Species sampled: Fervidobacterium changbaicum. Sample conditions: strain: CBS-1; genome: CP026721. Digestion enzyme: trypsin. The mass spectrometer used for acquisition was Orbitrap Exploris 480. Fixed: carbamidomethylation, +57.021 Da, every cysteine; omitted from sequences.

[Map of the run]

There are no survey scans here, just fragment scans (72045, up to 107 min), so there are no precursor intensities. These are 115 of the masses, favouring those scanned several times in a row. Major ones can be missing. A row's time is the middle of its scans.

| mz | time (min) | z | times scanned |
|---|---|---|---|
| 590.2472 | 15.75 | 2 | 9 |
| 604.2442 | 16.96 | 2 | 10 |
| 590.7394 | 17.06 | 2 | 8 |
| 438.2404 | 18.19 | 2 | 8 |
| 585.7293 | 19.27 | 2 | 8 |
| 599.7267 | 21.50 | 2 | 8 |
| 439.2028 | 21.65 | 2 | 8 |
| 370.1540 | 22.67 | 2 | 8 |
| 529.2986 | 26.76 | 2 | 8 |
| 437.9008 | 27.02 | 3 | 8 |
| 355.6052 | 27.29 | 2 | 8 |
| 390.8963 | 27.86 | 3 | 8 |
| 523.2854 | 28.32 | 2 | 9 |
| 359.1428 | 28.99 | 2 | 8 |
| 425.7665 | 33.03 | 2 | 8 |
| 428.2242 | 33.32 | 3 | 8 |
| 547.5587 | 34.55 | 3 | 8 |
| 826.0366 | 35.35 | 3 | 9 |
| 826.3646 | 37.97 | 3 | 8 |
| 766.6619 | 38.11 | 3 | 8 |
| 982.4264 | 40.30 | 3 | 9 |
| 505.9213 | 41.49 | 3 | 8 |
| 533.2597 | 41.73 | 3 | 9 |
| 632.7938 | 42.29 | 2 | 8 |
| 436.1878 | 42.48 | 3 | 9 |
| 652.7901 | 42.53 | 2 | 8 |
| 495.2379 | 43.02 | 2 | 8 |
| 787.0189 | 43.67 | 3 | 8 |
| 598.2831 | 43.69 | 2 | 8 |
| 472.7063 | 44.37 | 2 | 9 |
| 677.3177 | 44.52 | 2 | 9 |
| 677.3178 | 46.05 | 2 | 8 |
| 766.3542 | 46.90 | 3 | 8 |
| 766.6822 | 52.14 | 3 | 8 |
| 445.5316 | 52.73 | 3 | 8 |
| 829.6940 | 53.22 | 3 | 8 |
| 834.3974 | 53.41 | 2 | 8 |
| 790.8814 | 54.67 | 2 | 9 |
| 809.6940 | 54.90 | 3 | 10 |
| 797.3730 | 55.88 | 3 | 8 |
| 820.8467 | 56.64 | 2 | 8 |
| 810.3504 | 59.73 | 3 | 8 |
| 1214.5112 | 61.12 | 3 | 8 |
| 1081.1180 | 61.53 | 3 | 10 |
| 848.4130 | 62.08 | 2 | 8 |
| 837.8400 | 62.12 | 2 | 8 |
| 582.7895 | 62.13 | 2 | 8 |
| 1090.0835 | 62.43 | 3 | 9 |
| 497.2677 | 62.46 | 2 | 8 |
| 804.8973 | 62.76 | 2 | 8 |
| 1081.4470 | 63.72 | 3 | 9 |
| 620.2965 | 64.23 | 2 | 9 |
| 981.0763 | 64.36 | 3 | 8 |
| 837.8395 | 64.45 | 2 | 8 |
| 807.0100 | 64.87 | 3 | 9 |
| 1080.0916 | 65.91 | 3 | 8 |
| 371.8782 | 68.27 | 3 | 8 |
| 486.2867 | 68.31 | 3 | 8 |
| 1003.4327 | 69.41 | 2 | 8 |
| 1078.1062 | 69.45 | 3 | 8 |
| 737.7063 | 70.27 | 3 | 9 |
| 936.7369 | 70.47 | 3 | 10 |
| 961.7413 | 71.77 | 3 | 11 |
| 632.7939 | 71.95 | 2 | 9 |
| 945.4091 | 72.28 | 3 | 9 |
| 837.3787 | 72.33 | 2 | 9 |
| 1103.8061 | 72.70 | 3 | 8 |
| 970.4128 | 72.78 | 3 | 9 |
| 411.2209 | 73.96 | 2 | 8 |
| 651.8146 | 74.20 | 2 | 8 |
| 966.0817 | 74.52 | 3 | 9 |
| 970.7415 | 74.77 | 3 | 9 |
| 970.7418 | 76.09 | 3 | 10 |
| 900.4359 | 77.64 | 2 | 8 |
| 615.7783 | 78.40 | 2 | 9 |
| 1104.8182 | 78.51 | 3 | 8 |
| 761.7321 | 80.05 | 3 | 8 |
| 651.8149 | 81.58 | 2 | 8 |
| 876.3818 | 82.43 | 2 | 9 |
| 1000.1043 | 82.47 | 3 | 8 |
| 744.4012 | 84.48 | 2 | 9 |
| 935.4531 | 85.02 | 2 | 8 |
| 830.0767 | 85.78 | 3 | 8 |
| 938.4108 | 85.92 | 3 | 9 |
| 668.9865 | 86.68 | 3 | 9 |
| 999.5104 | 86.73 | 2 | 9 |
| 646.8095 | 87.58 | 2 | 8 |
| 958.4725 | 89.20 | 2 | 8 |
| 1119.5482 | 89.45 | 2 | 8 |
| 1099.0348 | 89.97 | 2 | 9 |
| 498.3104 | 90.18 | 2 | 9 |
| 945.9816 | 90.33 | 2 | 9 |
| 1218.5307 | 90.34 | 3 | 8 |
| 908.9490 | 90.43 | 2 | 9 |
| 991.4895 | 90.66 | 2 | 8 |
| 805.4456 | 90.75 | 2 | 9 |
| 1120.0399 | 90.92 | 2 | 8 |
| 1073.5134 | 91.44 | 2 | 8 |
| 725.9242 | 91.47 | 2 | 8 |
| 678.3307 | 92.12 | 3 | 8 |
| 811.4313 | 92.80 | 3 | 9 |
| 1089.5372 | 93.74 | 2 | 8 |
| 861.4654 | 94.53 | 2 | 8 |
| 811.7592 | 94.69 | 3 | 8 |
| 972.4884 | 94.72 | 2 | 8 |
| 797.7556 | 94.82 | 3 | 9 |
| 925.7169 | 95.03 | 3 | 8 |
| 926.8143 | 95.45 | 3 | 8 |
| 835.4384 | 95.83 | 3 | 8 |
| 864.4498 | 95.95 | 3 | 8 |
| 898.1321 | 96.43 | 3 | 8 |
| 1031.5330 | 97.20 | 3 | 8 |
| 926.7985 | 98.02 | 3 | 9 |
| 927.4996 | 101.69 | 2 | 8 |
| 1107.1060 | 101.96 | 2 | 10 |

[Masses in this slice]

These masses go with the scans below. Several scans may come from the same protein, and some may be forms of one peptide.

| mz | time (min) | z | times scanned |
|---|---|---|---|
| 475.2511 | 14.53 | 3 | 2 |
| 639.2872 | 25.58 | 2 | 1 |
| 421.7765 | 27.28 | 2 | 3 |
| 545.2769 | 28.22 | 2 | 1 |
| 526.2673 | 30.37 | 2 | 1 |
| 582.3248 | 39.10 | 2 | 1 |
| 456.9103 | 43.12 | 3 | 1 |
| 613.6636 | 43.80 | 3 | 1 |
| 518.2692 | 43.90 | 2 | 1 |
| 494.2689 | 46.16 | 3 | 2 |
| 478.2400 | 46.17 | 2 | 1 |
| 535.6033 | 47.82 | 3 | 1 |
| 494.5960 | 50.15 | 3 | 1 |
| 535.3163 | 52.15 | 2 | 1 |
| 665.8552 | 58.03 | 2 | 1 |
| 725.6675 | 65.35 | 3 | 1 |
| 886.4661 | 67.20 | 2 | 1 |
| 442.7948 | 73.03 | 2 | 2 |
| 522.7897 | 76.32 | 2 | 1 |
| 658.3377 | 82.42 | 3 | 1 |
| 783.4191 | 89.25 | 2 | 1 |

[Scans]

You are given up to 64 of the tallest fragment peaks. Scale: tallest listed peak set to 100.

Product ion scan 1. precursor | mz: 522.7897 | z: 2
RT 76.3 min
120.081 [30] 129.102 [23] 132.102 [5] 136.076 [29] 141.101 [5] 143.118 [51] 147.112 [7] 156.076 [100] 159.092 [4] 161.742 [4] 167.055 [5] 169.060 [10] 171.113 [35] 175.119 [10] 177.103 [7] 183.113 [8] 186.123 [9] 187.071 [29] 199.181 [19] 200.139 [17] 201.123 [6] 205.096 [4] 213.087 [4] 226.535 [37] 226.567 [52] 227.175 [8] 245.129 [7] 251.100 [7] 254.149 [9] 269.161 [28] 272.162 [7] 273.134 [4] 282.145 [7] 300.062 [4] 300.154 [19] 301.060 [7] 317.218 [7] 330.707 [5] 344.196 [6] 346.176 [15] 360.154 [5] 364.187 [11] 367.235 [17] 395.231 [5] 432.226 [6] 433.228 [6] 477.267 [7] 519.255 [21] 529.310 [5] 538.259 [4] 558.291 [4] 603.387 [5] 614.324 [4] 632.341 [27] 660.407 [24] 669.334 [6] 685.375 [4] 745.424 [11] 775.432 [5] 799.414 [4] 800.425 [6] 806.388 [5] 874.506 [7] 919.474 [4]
Annotated peaks:
m/z 156.076: y1 +H
m/z 269.161: y2 +I
m/z 432.226: y3 +Y
m/z 519.255: y4 +S
m/z 632.341: y5 +I
m/z 745.424: y6 +I
m/z 187.071: b2 +EG
m/z 300.154: b3 +L
m/z 614.324: y5-H2O
m/z 169.060: b2-H2O
m/z 282.145: b3-H2O
m/z 395.231: b4-H2O
m/z 272.162: a3
m/z 346.176: int(ISY-H2O)
m/z 364.187: int(ISY)
m/z 477.267: int(IISY)
m/z 136.076: immonium Y
Top candidate: EGLIISYIH
Confidence: very strong, 99%
Other possibilities: nothing close

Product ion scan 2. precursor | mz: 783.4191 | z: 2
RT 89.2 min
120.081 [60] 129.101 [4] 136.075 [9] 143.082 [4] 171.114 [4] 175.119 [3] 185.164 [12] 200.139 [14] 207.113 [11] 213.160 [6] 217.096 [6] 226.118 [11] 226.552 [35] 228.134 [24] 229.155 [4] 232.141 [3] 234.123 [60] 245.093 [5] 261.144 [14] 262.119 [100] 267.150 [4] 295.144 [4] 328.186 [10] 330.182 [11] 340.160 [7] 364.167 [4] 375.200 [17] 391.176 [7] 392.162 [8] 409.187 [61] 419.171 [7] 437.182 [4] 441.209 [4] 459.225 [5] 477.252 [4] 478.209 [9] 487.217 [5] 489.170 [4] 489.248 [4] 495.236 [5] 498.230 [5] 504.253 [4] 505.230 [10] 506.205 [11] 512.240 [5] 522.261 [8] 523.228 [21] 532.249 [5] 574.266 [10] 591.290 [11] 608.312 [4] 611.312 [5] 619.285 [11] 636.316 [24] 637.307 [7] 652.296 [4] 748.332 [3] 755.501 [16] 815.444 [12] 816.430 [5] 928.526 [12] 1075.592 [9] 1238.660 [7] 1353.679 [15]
Annotated peaks:
m/z 175.119: y1 +R
m/z 232.141: y2 +G
m/z 815.444: y7
m/z 928.526: y8 +I
m/z 1075.592: y9 +F
m/z 1238.660: y10 +Y
m/z 1353.679: y11 +D
m/z 213.160: b2 +IV
m/z 328.186: b3 +D
m/z 611.312: y10-NH3++
m/z 185.164: a2
m/z 120.081: immonium F
m/z 136.075: immonium Y
Top candidate: IVDYFINENLLGR
Confidence: very strong, 99%
Other possibilities: nothing close

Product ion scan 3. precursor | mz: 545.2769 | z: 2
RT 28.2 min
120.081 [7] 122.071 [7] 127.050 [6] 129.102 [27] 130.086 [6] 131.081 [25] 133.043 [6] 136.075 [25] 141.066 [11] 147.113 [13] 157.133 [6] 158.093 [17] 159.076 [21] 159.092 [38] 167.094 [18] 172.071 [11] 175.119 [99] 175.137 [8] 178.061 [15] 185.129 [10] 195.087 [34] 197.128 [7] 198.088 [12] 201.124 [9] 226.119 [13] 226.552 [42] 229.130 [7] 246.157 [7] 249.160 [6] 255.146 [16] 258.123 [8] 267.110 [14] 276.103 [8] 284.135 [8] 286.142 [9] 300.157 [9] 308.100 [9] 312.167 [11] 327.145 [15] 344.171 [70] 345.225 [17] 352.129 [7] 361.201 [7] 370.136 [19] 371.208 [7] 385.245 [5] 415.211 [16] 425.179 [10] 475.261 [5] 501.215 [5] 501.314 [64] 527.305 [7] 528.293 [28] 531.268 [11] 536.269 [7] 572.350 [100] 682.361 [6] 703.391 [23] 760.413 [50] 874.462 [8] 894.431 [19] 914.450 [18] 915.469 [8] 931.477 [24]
Annotated peaks:
m/z 175.119: y1 +R
m/z 246.157: y2 +A
m/z 345.225: y3 +V
m/z 501.314: y5 +GV
m/z 572.350: y6 +A
m/z 703.391: y7 +M
m/z 760.413: y8 +G
m/z 874.462: y9 +N
m/z 931.477: y10 +G
m/z 159.076: b2 +GT
m/z 158.093: y1-NH3
m/z 229.130: y2-NH3
m/z 914.450: y10-NH3
m/z 141.066: b2-H2O
m/z 198.088: b3-H2O
m/z 370.136: b5-NH3
m/z 131.081: a2
m/z 536.269: p-H2O++
m/z 172.071: int(GN)
Top candidate: GTGNGMAGVVAR
Confidence: very strong, 99%
Other possibilities: nothing close

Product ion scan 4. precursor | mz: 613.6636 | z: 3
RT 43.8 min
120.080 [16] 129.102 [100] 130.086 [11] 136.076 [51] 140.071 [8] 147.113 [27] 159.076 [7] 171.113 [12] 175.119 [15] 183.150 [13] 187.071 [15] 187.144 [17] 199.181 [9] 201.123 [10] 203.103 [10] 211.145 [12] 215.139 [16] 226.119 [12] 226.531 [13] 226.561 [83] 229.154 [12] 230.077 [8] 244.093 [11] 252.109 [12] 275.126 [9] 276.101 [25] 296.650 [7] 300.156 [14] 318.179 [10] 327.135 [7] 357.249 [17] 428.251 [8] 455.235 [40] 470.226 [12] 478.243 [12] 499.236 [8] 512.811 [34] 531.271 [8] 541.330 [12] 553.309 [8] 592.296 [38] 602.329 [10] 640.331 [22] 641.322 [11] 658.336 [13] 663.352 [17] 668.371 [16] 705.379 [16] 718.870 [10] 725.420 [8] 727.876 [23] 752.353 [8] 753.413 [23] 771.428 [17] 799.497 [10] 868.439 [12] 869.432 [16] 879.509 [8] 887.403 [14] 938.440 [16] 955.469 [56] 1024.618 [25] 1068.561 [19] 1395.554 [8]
Annotated peaks:
m/z 147.113: y1 +K
m/z 318.179: y3 +NG
m/z 455.235: y4 +H
m/z 592.296: y5 +H
m/z 296.650: y5++
m/z 705.379: y6 +I
m/z 868.439: y7 +Y
m/z 955.469: y8 +S
m/z 478.243: y8++
m/z 1068.561: y9 +I
m/z 658.336: b6
m/z 771.428: b7 +I
m/z 129.102: y1-H2O
m/z 130.086: y1-NH3
m/z 938.440: y8-NH3
m/z 470.226: b4-H2O
m/z 640.331: b6-H2O
m/z 641.322: b6-NH3
m/z 753.413: b7-H2O
m/z 203.103: a2
m/z 300.156: int(EGL)
m/z 428.251: int(KEGL)
m/z 136.076: immonium Y
Top candidate: ETKEGLIISYIHHNGK
Confidence: very strong, 99%
Other possibilities: nothing close

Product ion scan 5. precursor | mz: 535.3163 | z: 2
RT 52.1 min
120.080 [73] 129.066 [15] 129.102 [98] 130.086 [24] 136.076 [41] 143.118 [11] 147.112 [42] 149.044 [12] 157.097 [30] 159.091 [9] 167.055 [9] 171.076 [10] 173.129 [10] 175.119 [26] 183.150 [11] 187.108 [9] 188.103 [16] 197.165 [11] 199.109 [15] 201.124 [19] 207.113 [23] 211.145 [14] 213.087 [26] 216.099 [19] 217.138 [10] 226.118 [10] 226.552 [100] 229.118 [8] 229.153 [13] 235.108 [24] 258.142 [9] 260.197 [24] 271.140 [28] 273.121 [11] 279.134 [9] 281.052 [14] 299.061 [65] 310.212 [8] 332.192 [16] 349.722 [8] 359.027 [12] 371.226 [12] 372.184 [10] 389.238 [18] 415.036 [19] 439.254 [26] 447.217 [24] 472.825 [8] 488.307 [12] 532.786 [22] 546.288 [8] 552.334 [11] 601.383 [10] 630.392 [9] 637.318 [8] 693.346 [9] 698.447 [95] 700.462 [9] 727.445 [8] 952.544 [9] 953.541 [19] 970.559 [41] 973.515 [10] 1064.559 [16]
Annotated peaks:
m/z 147.112: y1 +K
m/z 260.197: y2 +L
m/z 389.238: y3 +E
m/z 488.307: y4 +V
m/z 601.383: y5 +L
m/z 698.447: y6 +P
m/z 349.722: y6++
m/z 970.559: y9 +GNT
m/z 157.097: b2 +VG
m/z 271.140: b3 +N
m/z 372.184: b4 +T
m/z 130.086: y1-NH3
m/z 371.226: y3-H2O
m/z 952.544: y9-H2O
m/z 953.541: y9-NH3
m/z 129.102: a2
m/z 273.121: int(GNT)
m/z 310.212: int(PLV)
m/z 439.254: int(PLVE)
m/z 552.334: int(PLVEL)
Top candidate: VGNTPLVELK
Confidence: very strong, 99%
Other possibilities: nothing close

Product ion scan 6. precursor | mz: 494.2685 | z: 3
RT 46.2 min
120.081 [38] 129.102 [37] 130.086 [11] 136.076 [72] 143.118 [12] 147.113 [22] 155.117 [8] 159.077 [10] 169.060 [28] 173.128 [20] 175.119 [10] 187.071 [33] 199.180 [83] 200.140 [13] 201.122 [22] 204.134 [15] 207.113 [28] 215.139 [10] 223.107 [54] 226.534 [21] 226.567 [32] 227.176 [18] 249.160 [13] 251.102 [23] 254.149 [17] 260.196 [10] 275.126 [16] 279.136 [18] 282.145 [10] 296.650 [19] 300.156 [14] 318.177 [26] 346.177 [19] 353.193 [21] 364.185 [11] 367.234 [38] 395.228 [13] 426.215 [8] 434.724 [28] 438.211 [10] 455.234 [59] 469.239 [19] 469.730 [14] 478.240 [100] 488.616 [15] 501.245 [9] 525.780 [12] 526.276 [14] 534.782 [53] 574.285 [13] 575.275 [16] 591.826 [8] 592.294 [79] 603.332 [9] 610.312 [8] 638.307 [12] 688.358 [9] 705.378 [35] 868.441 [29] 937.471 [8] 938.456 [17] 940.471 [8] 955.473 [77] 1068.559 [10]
Against scan 4, this peptide measures about 358.19 Da lighter. The peaks in common include scan 4's y4, y5, y5++, y6, y7, y8, y8++ and y9. Shifted by that mass: that scan's b6 to 300.156 (b3 here).
Annotated peaks:
m/z 147.113: y1 +K
m/z 204.134: y2 +G
m/z 318.177: y3 +N
m/z 455.234: y4 +H
m/z 592.294: y5 +H
m/z 296.650: y5++
m/z 705.378: y6 +I
m/z 353.193: y6++
m/z 868.441: y7 +Y
m/z 434.724: y7++
m/z 955.473: y8 +S
m/z 478.240: y8++
m/z 1068.559: y9 +I
m/z 534.782: y9++
m/z 187.071: b2 +EG
m/z 300.156: b3 +L
m/z 129.102: y1-H2O
m/z 130.086: y1-NH3
m/z 438.211: y4-NH3
m/z 688.358: y6-NH3
m/z 426.215: y7-NH3++
m/z 937.471: y8-H2O
m/z 469.239: y8-H2O++
m/z 469.730: y8-NH3++
m/z 525.780: y9-H2O++
m/z 169.060: b2-H2O
m/z 282.145: b3-H2O
m/z 395.228: b4-H2O
m/z 159.077: a2
m/z 173.128: int(IS-CO)
m/z 199.180: int(LI-CO)
m/z 201.122: int(IS)
m/z 223.107: int(SY-CO)
m/z 227.176: int(LI)
m/z 251.102: int(SY)
m/z 275.126: int(HH)
m/z 346.177: int(ISY-H2O)
m/z 364.185: int(ISY)
m/z 501.245: int(SYIH)
m/z 136.076: immonium Y
Top candidate: EGLIISYIHHNGK
Confidence: very strong, 99%
Other possibilities: nothing close

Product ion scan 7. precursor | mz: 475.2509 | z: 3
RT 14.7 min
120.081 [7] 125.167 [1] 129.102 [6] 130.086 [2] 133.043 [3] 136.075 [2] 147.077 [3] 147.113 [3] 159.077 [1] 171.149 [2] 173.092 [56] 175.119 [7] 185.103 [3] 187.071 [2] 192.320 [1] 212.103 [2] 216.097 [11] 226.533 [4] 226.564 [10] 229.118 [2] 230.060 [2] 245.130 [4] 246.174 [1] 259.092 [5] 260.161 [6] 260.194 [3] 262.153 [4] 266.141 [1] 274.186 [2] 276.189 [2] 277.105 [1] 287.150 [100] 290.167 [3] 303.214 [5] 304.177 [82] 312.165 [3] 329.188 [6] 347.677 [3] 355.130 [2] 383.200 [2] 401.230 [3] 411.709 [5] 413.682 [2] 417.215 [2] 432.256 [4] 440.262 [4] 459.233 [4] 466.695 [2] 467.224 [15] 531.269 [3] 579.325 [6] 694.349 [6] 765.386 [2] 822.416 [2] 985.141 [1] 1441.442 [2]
Annotated peaks: none
Top candidate: none found

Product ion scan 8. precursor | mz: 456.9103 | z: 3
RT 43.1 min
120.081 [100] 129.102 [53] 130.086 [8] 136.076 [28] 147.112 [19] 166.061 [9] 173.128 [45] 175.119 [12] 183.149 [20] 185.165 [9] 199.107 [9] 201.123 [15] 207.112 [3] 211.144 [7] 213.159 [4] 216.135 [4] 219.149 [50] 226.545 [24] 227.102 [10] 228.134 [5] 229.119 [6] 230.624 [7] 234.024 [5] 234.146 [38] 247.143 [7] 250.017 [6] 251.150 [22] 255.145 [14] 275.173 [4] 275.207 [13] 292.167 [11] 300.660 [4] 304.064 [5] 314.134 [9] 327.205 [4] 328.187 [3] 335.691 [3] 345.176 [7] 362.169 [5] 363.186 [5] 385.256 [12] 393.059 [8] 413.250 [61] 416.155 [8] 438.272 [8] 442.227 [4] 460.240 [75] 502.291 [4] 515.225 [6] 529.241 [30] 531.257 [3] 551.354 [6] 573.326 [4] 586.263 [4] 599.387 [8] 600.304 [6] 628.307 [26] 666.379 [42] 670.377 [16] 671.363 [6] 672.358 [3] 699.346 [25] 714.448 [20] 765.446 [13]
Annotated peaks:
m/z 147.112: y1 +K
m/z 234.146: y2 +S
m/z 363.186: y3 +E
m/z 460.240: y4 +P
m/z 230.624: y4++
m/z 573.326: y5 +I
m/z 670.377: y6 +P
m/z 335.691: y6++
m/z 251.150: b2 +IH
m/z 529.241: b4 +YD
m/z 628.307: b5 +V
m/z 699.346: b6 +A
m/z 129.102: y1-H2O
m/z 130.086: y1-NH3
m/z 216.135: y2-H2O
m/z 345.176: y3-H2O
m/z 442.227: y4-H2O
m/z 314.134: int(PES)
m/z 416.155: int(HYD)
m/z 515.225: int(HYDV)
m/z 136.076: immonium Y
Top candidate: IHYDVAPIPESK
Confidence: very strong, 99%
Other possibilities: nothing close

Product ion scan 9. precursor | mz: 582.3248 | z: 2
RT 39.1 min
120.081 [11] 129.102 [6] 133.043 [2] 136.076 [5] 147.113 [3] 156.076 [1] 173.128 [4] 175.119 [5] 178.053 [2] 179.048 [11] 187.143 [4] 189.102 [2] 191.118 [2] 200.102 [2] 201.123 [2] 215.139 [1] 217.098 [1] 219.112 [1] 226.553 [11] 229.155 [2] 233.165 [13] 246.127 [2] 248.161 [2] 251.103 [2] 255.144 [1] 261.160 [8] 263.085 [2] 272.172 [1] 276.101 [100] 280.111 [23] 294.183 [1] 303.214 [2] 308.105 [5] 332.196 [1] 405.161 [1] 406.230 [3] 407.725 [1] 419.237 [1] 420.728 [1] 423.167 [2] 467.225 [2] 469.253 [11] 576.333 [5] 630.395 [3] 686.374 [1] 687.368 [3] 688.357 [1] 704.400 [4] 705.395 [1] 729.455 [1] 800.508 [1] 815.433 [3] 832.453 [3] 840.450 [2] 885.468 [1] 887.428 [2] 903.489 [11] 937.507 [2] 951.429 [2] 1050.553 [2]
Annotated peaks:
m/z 147.113: y1 +K
m/z 248.161: y2 +T
m/z 406.230: y4 +SA
m/z 576.333: y6 +GL
m/z 704.400: y7 +Q
m/z 832.453: y8 +Q
m/z 903.489: y9 +A
m/z 1050.553: y10 +F
m/z 261.160: b2 +IF
m/z 332.196: b3 +A
m/z 129.102: y1-H2O
m/z 687.368: y7-NH3
m/z 815.433: y8-NH3
m/z 407.725: y8-H2O++
m/z 233.165: a2
m/z 120.081: immonium F
Top candidate: IFAQQGLSATK
Confidence: very strong, 99%
Other possibilities: nothing close

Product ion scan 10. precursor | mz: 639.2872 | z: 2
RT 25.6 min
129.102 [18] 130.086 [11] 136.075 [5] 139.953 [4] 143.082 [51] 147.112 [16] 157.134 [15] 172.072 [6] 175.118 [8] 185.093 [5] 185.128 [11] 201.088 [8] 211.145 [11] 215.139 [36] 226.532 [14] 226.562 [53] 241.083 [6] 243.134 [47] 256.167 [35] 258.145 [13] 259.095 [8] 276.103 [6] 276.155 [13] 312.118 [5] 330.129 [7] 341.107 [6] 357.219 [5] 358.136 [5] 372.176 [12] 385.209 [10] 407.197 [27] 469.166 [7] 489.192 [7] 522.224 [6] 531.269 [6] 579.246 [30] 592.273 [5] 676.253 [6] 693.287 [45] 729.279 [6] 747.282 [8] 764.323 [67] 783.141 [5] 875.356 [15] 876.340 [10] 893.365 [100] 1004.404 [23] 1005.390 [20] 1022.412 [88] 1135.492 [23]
Annotated peaks:
m/z 147.112: y1 +K
m/z 276.155: y2 +E
m/z 407.197: y3 +M
m/z 522.224: y4 +D
m/z 579.246: y5 +G
m/z 693.287: y6 +N
m/z 764.323: y7 +A
m/z 893.365: y8 +E
m/z 1022.412: y9 +E
m/z 1135.492: y10 +L
m/z 143.082: b2 +AA
m/z 256.167: b3 +L
m/z 385.209: b4 +E
m/z 129.102: y1-H2O
m/z 130.086: y1-NH3
m/z 258.145: y2-H2O
m/z 676.253: y6-NH3
m/z 875.356: y8-H2O
m/z 876.340: y8-NH3
m/z 1004.404: y9-H2O
m/z 1005.390: y9-NH3
m/z 157.134: int(AL-CO)
m/z 172.072: int(NG)
m/z 185.128: int(AL)
m/z 201.088: int(EA)
m/z 215.139: int(LE-CO)
m/z 241.083: int(EE-H2O)
m/z 243.134: int(LE)
m/z 259.095: int(EE)
m/z 312.118: int(EEA-H2O)
m/z 330.129: int(EEA)
m/z 358.136: int(ANGD)
m/z 372.176: int(LEE)
Top candidate: AALEEANGDMEK
Confidence: very strong, 99%
Other possibilities: nothing close

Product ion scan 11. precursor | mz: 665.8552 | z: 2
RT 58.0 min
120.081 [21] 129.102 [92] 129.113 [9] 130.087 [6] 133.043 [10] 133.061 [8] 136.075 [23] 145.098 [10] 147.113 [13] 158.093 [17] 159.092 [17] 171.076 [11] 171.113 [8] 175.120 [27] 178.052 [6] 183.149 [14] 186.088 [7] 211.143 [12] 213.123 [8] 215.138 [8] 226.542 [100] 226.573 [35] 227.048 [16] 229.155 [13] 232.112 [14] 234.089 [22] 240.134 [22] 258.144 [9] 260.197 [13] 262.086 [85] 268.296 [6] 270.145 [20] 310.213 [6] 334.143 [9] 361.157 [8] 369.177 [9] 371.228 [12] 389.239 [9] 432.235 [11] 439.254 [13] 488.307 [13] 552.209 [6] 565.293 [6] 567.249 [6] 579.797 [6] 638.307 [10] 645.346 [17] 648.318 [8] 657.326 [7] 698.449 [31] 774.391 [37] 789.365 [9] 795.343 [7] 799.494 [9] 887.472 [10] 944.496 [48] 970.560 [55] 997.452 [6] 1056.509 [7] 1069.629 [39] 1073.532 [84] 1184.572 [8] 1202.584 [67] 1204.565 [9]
Relative to scan 5, the neutral mass is about 261.08 Da heavier. The peaks in common include that scan's y1, y2, y3, y4, y6 and y9.
Annotated peaks:
m/z 147.113: y1 +K
m/z 260.197: y2 +L
m/z 389.239: y3 +E
m/z 488.307: y4 +V
m/z 698.449: y6 +PL
m/z 799.494: y7 +T
m/z 970.560: y9 +GN
m/z 1069.629: y10 +V
m/z 262.086: b2 +TC
m/z 361.157: b3 +V
m/z 129.102: y1-H2O
m/z 130.087: y1-NH3
m/z 371.228: y3-H2O
m/z 234.089: a2
m/z 310.213: int(PLV)
m/z 439.254: int(PLVE)
m/z 133.043: immonium C(cam)
Top candidate: TCVGNTPLVELK
Confidence: very strong, 99%
Other possibilities: nothing close

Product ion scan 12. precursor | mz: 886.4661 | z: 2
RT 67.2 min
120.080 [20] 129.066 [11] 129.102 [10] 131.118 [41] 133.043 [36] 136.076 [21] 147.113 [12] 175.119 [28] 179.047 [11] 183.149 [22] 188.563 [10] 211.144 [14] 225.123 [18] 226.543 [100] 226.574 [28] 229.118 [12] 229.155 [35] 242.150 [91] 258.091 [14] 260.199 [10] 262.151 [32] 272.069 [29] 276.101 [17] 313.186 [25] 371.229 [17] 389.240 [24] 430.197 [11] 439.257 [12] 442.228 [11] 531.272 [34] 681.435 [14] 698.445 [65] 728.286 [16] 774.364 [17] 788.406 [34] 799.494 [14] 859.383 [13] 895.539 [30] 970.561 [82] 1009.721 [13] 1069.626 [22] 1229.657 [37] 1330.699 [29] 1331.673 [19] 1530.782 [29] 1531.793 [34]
Against scan 11, the neutral mass is about 441.22 Da heavier. The peaks in common include scan 11's y1, y2, y3, y6, y7, y9 and y10.
Annotated peaks:
m/z 147.113: y1 +K
m/z 260.199: y2 +L
m/z 389.240: y3 +E
m/z 698.445: y6 +PLV
m/z 799.494: y7 +T
m/z 970.561: y9 +GN
m/z 1069.626: y10 +V
m/z 1229.657: y11 +C
m/z 1330.699: y12 +T
m/z 1530.782: y14 +AE
m/z 242.150: b2 +IQ
m/z 313.186: b3 +A
m/z 442.228: b4 +E
m/z 129.102: y1-H2O
m/z 371.229: y3-H2O
m/z 225.123: b2-NH3
m/z 183.149: int(PL-CO)
m/z 211.144: int(PL)
m/z 229.118: int(VE)
m/z 439.257: int(PLVE)
m/z 133.043: immonium C(cam)
m/z 1531.793: y14 isotope
Top candidate: IQAETCVGNTPLVELK
Confidence: very strong, 99%
Other possibilities: nothing close

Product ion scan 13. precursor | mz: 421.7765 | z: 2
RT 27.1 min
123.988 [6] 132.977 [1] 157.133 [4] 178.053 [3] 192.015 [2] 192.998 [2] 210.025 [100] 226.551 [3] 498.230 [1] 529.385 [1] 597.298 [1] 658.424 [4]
Annotated peaks:
m/z 529.385: y4
m/z 658.424: y5 +E
m/z 157.133: a2
Top candidate: AIEILRK
Confidence: strong, 90%
Other possibilities: nothing close

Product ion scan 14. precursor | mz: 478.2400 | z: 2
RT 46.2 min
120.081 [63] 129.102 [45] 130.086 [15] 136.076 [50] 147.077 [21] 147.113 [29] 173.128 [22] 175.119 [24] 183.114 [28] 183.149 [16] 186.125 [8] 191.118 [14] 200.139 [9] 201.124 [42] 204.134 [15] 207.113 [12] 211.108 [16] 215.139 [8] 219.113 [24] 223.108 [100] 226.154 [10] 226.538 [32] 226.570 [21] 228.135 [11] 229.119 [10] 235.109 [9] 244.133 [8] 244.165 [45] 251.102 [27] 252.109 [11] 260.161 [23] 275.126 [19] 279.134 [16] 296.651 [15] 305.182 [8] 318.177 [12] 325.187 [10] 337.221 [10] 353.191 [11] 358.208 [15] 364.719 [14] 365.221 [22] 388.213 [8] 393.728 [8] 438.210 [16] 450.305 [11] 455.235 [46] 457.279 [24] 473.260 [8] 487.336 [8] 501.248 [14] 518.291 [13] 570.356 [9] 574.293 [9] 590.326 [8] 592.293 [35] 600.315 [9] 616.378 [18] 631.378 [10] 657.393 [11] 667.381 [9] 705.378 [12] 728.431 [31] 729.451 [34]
Compared with scan 6, this peptide measures about 525.32 Da lighter. Shared peaks include scan 6's y1, y2, y3, y4, y5, y5++, y6 and y6++.
Annotated peaks:
m/z 147.113: y1 +K
m/z 204.134: y2 +G
m/z 318.177: y3 +N
m/z 455.235: y4 +H
m/z 592.293: y5 +H
m/z 296.651: y5++
m/z 705.378: y6 +I
m/z 353.191: y6++
m/z 251.102: b2 +SY
m/z 501.248: b4 +IH
m/z 129.102: y1-H2O
m/z 130.086: y1-NH3
m/z 186.125: y2-H2O
m/z 438.210: y4-NH3
m/z 223.108: a2
m/z 136.076: immonium Y
Top candidate: SYIHHNGK
Confidence: very strong, 99%
Other possibilities: nothing close

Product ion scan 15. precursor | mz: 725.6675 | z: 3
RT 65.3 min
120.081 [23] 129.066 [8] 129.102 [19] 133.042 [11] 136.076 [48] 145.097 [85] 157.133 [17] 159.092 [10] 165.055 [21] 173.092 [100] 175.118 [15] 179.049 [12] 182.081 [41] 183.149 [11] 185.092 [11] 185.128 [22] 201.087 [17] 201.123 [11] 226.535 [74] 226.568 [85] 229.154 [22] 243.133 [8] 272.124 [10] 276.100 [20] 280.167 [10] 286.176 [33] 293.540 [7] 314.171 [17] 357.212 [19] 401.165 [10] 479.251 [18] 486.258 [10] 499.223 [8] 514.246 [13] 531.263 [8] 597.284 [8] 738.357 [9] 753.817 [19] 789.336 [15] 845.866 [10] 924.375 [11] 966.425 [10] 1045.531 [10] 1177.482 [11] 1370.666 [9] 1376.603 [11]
Annotated peaks: none
Top candidate: unidentified

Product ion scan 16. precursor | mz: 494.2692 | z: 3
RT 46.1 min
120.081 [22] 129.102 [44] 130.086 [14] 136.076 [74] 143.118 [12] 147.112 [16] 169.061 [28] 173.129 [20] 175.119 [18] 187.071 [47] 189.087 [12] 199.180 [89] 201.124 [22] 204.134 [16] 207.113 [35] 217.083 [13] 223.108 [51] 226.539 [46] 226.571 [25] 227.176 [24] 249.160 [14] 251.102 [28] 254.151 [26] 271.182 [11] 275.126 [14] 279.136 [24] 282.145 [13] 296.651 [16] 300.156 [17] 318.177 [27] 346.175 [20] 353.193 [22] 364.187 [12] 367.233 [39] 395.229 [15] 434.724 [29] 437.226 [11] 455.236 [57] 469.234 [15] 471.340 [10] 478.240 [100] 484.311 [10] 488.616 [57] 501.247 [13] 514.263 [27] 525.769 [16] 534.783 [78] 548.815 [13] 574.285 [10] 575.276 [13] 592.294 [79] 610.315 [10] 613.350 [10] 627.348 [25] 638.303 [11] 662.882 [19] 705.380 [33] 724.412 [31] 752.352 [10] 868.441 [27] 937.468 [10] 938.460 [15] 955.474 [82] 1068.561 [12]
The same precursor as scan 6 and at about the same time. The peaks in common include that scan's y6, y6++, y7, y7++, y8, y8++, y9 and y9++.
Annotated peaks:
m/z 147.112: y1 +K
m/z 204.134: y2 +G
m/z 318.177: y3 +N
m/z 455.236: y4 +H
m/z 592.294: y5 +H
m/z 296.651: y5++
m/z 705.380: y6 +I
m/z 353.193: y6++
m/z 868.441: y7 +Y
m/z 434.724: y7++
m/z 955.474: y8 +S
m/z 478.240: y8++
m/z 1068.561: y9 +I
m/z 534.783: y9++
m/z 187.071: b2 +EG
m/z 300.156: b3 +L
m/z 613.350: b6 +IIS
m/z 129.102: y1-H2O
m/z 130.086: y1-NH3
m/z 437.226: y4-H2O
m/z 937.468: y8-H2O
m/z 469.234: y8-H2O++
m/z 169.061: b2-H2O
m/z 282.145: b3-H2O
m/z 395.229: b4-H2O
m/z 173.129: int(IS-CO)
m/z 199.180: int(LI-CO)
m/z 201.124: int(IS)
m/z 223.108: int(SY-CO)
m/z 227.176: int(LI)
m/z 251.102: int(SY)
m/z 275.126: int(HH)
m/z 346.175: int(ISY-H2O)
m/z 364.187: int(ISY)
m/z 501.247: int(SYIH)
m/z 136.076: immonium Y
Top candidate: EGLIISYIHHNGK
Confidence: very strong, 99%
Other possibilities: nothing close

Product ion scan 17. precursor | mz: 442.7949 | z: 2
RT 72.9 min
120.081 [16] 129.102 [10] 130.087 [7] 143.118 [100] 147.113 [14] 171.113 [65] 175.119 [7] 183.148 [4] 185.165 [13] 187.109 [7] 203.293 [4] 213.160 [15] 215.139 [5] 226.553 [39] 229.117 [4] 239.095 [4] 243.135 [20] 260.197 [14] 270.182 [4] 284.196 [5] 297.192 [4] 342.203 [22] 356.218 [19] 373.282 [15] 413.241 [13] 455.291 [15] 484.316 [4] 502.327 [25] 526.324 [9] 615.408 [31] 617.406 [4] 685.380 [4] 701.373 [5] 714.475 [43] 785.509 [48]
Annotated peaks:
m/z 147.113: y1 +K
m/z 260.197: y2 +L
m/z 373.282: y3 +L
m/z 502.327: y4 +E
m/z 615.408: y5 +I
m/z 714.475: y6 +V
m/z 785.509: y7 +A
m/z 171.113: b2 +VA
m/z 270.182: b3 +V
m/z 129.102: y1-H2O
m/z 130.087: y1-NH3
m/z 484.316: y4-H2O
m/z 143.118: a2
m/z 185.165: int(VI-CO)
m/z 213.160: int(VI)
m/z 215.139: int(IE-CO)
m/z 243.135: int(IE)
m/z 284.196: int(AVI)
m/z 342.203: int(VIE)
m/z 356.218: int(IEL)
m/z 413.241: int(AVIE)
m/z 455.291: int(VIEL)
Top candidate: VAVIELLK
Confidence: very strong, 99%
Other possibilities: nothing close

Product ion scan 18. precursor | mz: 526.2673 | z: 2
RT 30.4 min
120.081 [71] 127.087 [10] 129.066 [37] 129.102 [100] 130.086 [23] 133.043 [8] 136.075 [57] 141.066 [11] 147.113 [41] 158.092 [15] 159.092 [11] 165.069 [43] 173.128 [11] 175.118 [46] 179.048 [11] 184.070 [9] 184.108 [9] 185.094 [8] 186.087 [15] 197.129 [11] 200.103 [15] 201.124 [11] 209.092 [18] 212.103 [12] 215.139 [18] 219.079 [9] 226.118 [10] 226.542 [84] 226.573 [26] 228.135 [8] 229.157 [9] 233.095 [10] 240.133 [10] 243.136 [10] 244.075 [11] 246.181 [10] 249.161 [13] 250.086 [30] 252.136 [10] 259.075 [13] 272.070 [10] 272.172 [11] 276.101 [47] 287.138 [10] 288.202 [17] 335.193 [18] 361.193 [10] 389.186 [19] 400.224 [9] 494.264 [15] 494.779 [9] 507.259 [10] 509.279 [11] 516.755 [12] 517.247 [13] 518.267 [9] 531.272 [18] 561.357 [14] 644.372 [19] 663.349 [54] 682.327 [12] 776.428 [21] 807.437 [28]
Annotated peaks:
m/z 147.113: y1 +K
m/z 246.181: y2 +V
m/z 663.349: y6
m/z 776.428: y7 +I
m/z 276.101: b2 +M(ox)Q
m/z 389.186: b3 +I
m/z 129.102: y1-H2O
m/z 130.086: y1-NH3
m/z 229.157: y2-NH3
m/z 212.103: b2-CH4SO
m/z 259.075: b2-NH3
m/z 361.193: a3
m/z 494.264: p-CH4SO++
Top candidate: M(ox)QISAQMVK
Confidence: strong, 95%
Other possibilities: nothing close

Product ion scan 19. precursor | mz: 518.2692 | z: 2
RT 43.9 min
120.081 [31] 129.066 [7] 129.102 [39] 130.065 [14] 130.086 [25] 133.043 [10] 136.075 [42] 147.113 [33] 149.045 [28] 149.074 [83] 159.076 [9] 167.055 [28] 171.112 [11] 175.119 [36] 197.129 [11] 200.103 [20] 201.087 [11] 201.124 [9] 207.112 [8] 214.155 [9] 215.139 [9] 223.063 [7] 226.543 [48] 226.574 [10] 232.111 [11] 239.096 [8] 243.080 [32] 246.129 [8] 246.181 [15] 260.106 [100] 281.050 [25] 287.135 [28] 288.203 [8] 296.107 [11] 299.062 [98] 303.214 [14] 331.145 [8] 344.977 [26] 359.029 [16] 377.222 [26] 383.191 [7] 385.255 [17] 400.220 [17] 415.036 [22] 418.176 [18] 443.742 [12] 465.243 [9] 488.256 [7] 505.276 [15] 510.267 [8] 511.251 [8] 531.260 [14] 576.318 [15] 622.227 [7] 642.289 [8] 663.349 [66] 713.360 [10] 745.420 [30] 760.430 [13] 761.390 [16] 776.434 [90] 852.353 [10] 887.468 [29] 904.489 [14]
Relative to scan 18, this peptide measures about 16.00 Da lighter. The peaks in common include that scan's y1, y2, y6 and y7. Moved by the same mass: scan 18's b2 to 260.106.
Annotated peaks:
m/z 147.113: y1 +K
m/z 246.181: y2 +V
m/z 377.222: y3 +M
m/z 505.276: y4 +Q
m/z 576.318: y5 +A
m/z 663.349: y6 +S
m/z 776.434: y7 +I
m/z 904.489: y8 +Q
m/z 260.106: b2 +MQ
m/z 531.260: b5 +ISA
m/z 129.102: y1-H2O
m/z 130.086: y1-NH3
m/z 488.256: y4-NH3
m/z 887.468: y8-NH3
m/z 443.742: y8-H2O++
m/z 243.080: b2-NH3
m/z 642.289: b6-NH3
m/z 232.111: a2
m/z 287.135: int(SAQ)
m/z 331.145: int(AQM)
m/z 400.220: int(QISA)
m/z 418.176: int(SAQM)
Top candidate: MQISAQMVK
Confidence: very strong, 99%
Other possibilities: nothing close

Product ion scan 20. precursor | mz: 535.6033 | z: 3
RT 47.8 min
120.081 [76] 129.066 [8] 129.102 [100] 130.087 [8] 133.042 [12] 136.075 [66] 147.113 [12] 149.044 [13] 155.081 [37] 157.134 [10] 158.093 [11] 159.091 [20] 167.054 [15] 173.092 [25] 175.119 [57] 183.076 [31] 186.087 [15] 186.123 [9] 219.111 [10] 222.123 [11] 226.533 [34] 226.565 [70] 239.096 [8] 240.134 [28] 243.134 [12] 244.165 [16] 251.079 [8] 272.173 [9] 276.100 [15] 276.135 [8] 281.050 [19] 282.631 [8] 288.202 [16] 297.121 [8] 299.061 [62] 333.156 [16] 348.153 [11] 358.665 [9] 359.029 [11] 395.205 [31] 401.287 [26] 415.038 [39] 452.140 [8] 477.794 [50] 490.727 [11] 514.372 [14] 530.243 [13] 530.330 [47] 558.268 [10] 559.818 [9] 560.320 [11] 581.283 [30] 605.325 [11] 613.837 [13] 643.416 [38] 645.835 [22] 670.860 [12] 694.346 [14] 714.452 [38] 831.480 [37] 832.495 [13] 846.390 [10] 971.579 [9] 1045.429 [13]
Annotated peaks:
m/z 175.119: y1 +R
m/z 288.202: y2 +L
m/z 401.287: y3 +I
m/z 530.330: y4 +E
m/z 643.416: y5 +I
m/z 714.452: y6 +A
m/z 971.579: y8 +EK
m/z 559.818: y9++ +M(ox)
m/z 645.835: y11++ +GD
m/z 158.093: y1-NH3
m/z 613.837: y11-CH4SO++
m/z 694.346: y12-NH3++
m/z 183.076: b2-H2O
m/z 297.121: b3-H2O
m/z 173.092: a2
m/z 560.320: y9++ isotope
Top candidate: EANGDM(ox)EKAIEILR
Confidence: very strong, 99%
Other possibilities: nothing close

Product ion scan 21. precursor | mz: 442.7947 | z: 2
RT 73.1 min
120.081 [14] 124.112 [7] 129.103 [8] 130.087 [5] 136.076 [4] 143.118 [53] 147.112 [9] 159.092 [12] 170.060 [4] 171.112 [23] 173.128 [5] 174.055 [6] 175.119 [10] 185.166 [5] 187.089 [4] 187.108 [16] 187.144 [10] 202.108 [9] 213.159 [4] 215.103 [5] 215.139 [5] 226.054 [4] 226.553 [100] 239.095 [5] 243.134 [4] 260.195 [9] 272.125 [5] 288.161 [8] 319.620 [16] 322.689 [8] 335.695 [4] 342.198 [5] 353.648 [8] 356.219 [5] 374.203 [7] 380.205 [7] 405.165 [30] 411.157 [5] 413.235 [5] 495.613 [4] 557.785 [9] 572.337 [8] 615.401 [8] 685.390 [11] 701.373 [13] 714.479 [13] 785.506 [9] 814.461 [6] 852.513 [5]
Same precursor as scan 17 and at about the same time. Shared peaks include scan 17's b2, y1, y2, y5, y6 and y7.
Annotated peaks:
m/z 147.112: y1 +K
m/z 260.195: y2 +L
m/z 615.401: y5 +IEL
m/z 714.479: y6 +V
m/z 785.506: y7 +A
m/z 171.112: b2 +VA
m/z 129.103: y1-H2O
m/z 130.087: y1-NH3
m/z 143.118: a2
m/z 342.198: int(VIE)
m/z 356.219: int(IEL)
m/z 413.235: int(AVIE)
Top candidate: VAVIELLK
Confidence: very strong, 98%
Other possibilities: nothing close

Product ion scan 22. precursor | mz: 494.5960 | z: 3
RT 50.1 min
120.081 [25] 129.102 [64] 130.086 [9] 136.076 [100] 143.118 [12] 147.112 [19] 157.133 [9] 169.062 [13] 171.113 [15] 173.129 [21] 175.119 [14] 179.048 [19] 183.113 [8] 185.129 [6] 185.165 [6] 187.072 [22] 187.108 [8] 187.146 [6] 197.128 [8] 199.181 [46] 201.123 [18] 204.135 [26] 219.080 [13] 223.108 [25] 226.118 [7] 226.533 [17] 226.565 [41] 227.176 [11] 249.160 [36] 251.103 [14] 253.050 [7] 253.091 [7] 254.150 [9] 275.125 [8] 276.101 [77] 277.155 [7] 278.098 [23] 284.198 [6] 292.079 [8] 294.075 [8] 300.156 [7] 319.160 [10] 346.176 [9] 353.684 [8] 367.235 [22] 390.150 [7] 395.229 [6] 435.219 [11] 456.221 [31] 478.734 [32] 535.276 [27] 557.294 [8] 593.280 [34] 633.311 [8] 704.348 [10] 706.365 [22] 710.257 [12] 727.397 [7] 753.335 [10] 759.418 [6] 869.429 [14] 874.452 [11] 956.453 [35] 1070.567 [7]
Against scan 16, the neutral mass is about 0.98 Da heavier. Recurring here: that scan's b2, b3, y1 and y2. Shifted by that mass, divided by the ion's charge: scan 16's y3 to 319.160, y4 to 456.221, y5 to 593.280, y6 to 706.365, y6++ to 353.684.
Annotated peaks:
m/z 147.112: y1 +K
m/z 204.135: y2 +G
m/z 319.160: y3 +N(deam)
m/z 456.221: y4 +H
m/z 593.280: y5 +H
m/z 706.365: y6 +I
m/z 353.684: y6++
m/z 869.429: y7 +Y
m/z 435.219: y7++
m/z 956.453: y8 +S
m/z 478.734: y8++
m/z 535.276: y9++ +I
m/z 187.072: b2 +EG
m/z 300.156: b3 +L
m/z 129.102: y1-H2O
m/z 130.086: y1-NH3
m/z 187.108: y2-NH3
m/z 169.062: b2-H2O
m/z 395.229: b4-H2O
m/z 284.198: int(GLI)
m/z 390.150: int(HHN(deam))
m/z 136.076: immonium Y
Top candidate: EGLIISYIHHN(deam)GK
Confidence: very strong, 99%
Other possibilities: nothing close

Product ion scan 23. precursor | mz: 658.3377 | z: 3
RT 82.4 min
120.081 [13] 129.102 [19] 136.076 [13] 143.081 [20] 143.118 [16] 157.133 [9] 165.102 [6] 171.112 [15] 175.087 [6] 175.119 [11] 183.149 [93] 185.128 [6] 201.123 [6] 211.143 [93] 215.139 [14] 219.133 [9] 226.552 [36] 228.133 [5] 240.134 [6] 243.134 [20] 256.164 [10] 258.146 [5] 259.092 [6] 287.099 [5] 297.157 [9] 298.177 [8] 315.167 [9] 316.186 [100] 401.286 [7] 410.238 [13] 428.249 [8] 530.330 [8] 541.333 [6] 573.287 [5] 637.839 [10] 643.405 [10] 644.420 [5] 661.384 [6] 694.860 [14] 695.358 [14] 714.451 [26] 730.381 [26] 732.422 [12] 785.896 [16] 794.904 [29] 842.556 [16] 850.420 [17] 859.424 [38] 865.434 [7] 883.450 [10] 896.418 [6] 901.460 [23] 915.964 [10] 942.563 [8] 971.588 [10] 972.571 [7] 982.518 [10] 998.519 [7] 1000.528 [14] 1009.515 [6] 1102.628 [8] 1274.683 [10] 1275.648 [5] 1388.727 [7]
Compared with scan 10, the neutral mass is about 695.43 Da heavier. Shared peaks include that scan's b2 and b3. Shifted by that mass: that scan's y2 to 971.588 (y8 here), y3 to 1102.628 (y9 here), y5 to 1274.683 (y11 here), y6 to 1388.727 (y12 here).
Annotated peaks:
m/z 175.119: y1 +R
m/z 401.286: y3 +IL
m/z 530.330: y4 +E
m/z 714.451: y6 +AI
m/z 971.588: y8 +EK
m/z 1102.628: y9 +M
m/z 1274.683: y11 +GD
m/z 637.839: y11++
m/z 1388.727: y12 +N
m/z 694.860: y12++
m/z 730.381: y13++ +A
m/z 794.904: y14++ +E
m/z 859.424: y15++ +E
m/z 573.287: y15+++
m/z 915.964: y16++ +L
m/z 143.081: b2 +AA
m/z 256.164: b3 +L
m/z 785.896: y14-H2O++
m/z 850.420: y15-H2O++
m/z 287.099: int(NGD)
m/z 695.358: y12++ isotope
Top candidate: AALEEANGDMEKAIEILR
Confidence: very strong, 99%
Other possibilities: nothing close

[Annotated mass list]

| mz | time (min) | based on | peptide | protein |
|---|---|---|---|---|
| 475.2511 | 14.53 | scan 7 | unassigned | - |
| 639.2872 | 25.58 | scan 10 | AALEEANGDMEK | tsf |
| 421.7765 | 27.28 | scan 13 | AIEILRK | tsf |
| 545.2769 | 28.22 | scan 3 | GTGNGMAGVVAR | MFS transporter (A0ABX5QSH2) |
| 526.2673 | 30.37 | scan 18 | M(ox)QISAQMVK | tsf |
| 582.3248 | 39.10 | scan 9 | IFAQQGLSATK | MFS transporter (A0ABX5QSH2) |
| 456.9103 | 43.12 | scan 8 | IHYDVAPIPESK | MFS transporter (A0ABX5QSH2) |
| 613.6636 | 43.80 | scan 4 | ETKEGLIISYIHHNGK | tsf |
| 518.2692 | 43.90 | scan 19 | MQISAQMVK | tsf |
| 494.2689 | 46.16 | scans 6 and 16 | EGLIISYIHHNGK | tsf |
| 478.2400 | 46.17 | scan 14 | SYIHHNGK | tsf |
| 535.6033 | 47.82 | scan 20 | EANGDM(ox)EKAIEILR | tsf |
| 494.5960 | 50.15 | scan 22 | EGLIISYIHHN(deam)GK | tsf |
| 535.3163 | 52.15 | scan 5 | VGNTPLVELK | PLP-dependent lyase/thiolase (A0ABX5QSW5) |
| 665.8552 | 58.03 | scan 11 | TCVGNTPLVELK | PLP-dependent lyase/thiolase (A0ABX5QSW5) |
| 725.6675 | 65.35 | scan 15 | unassigned | - |
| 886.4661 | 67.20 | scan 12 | IQAETCVGNTPLVELK | PLP-dependent lyase/thiolase (A0ABX5QSW5) |
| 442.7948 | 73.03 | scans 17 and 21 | VAVIELLK | MFS transporter (A0ABX5QSH2) |
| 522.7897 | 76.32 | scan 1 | EGLIISYIH | tsf |
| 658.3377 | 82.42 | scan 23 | AALEEANGDMEKAIEILR | tsf |
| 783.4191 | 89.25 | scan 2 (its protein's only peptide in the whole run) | IVDYFINENLLGR | mnmA (rests on one peptide) |

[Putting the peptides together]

- Scans 1, 4, 6, 10, 13, 14, 16, 18, 19, 20, 22 and 23: 9 peptides of Elongation factor Ts (tsf, A0AAE5XDG2). These scans cover residues 1-9, 24-42 and 55-70 of its 197 residues.
- Scans 3, 8, 9, 17 and 21: 4 peptides of MFS transporter (CBS1_06405, A0ABX5QSH2). These scans cover residues 227-246, 277-287 and 374-385 of its 436 residues.
- Scans 5, 11 and 12: 3 peptides of PLP-dependent lyase/thiolase (CBS1_07520, A0ABX5QSW5). These scans cover residues 55-70 of its 473 residues.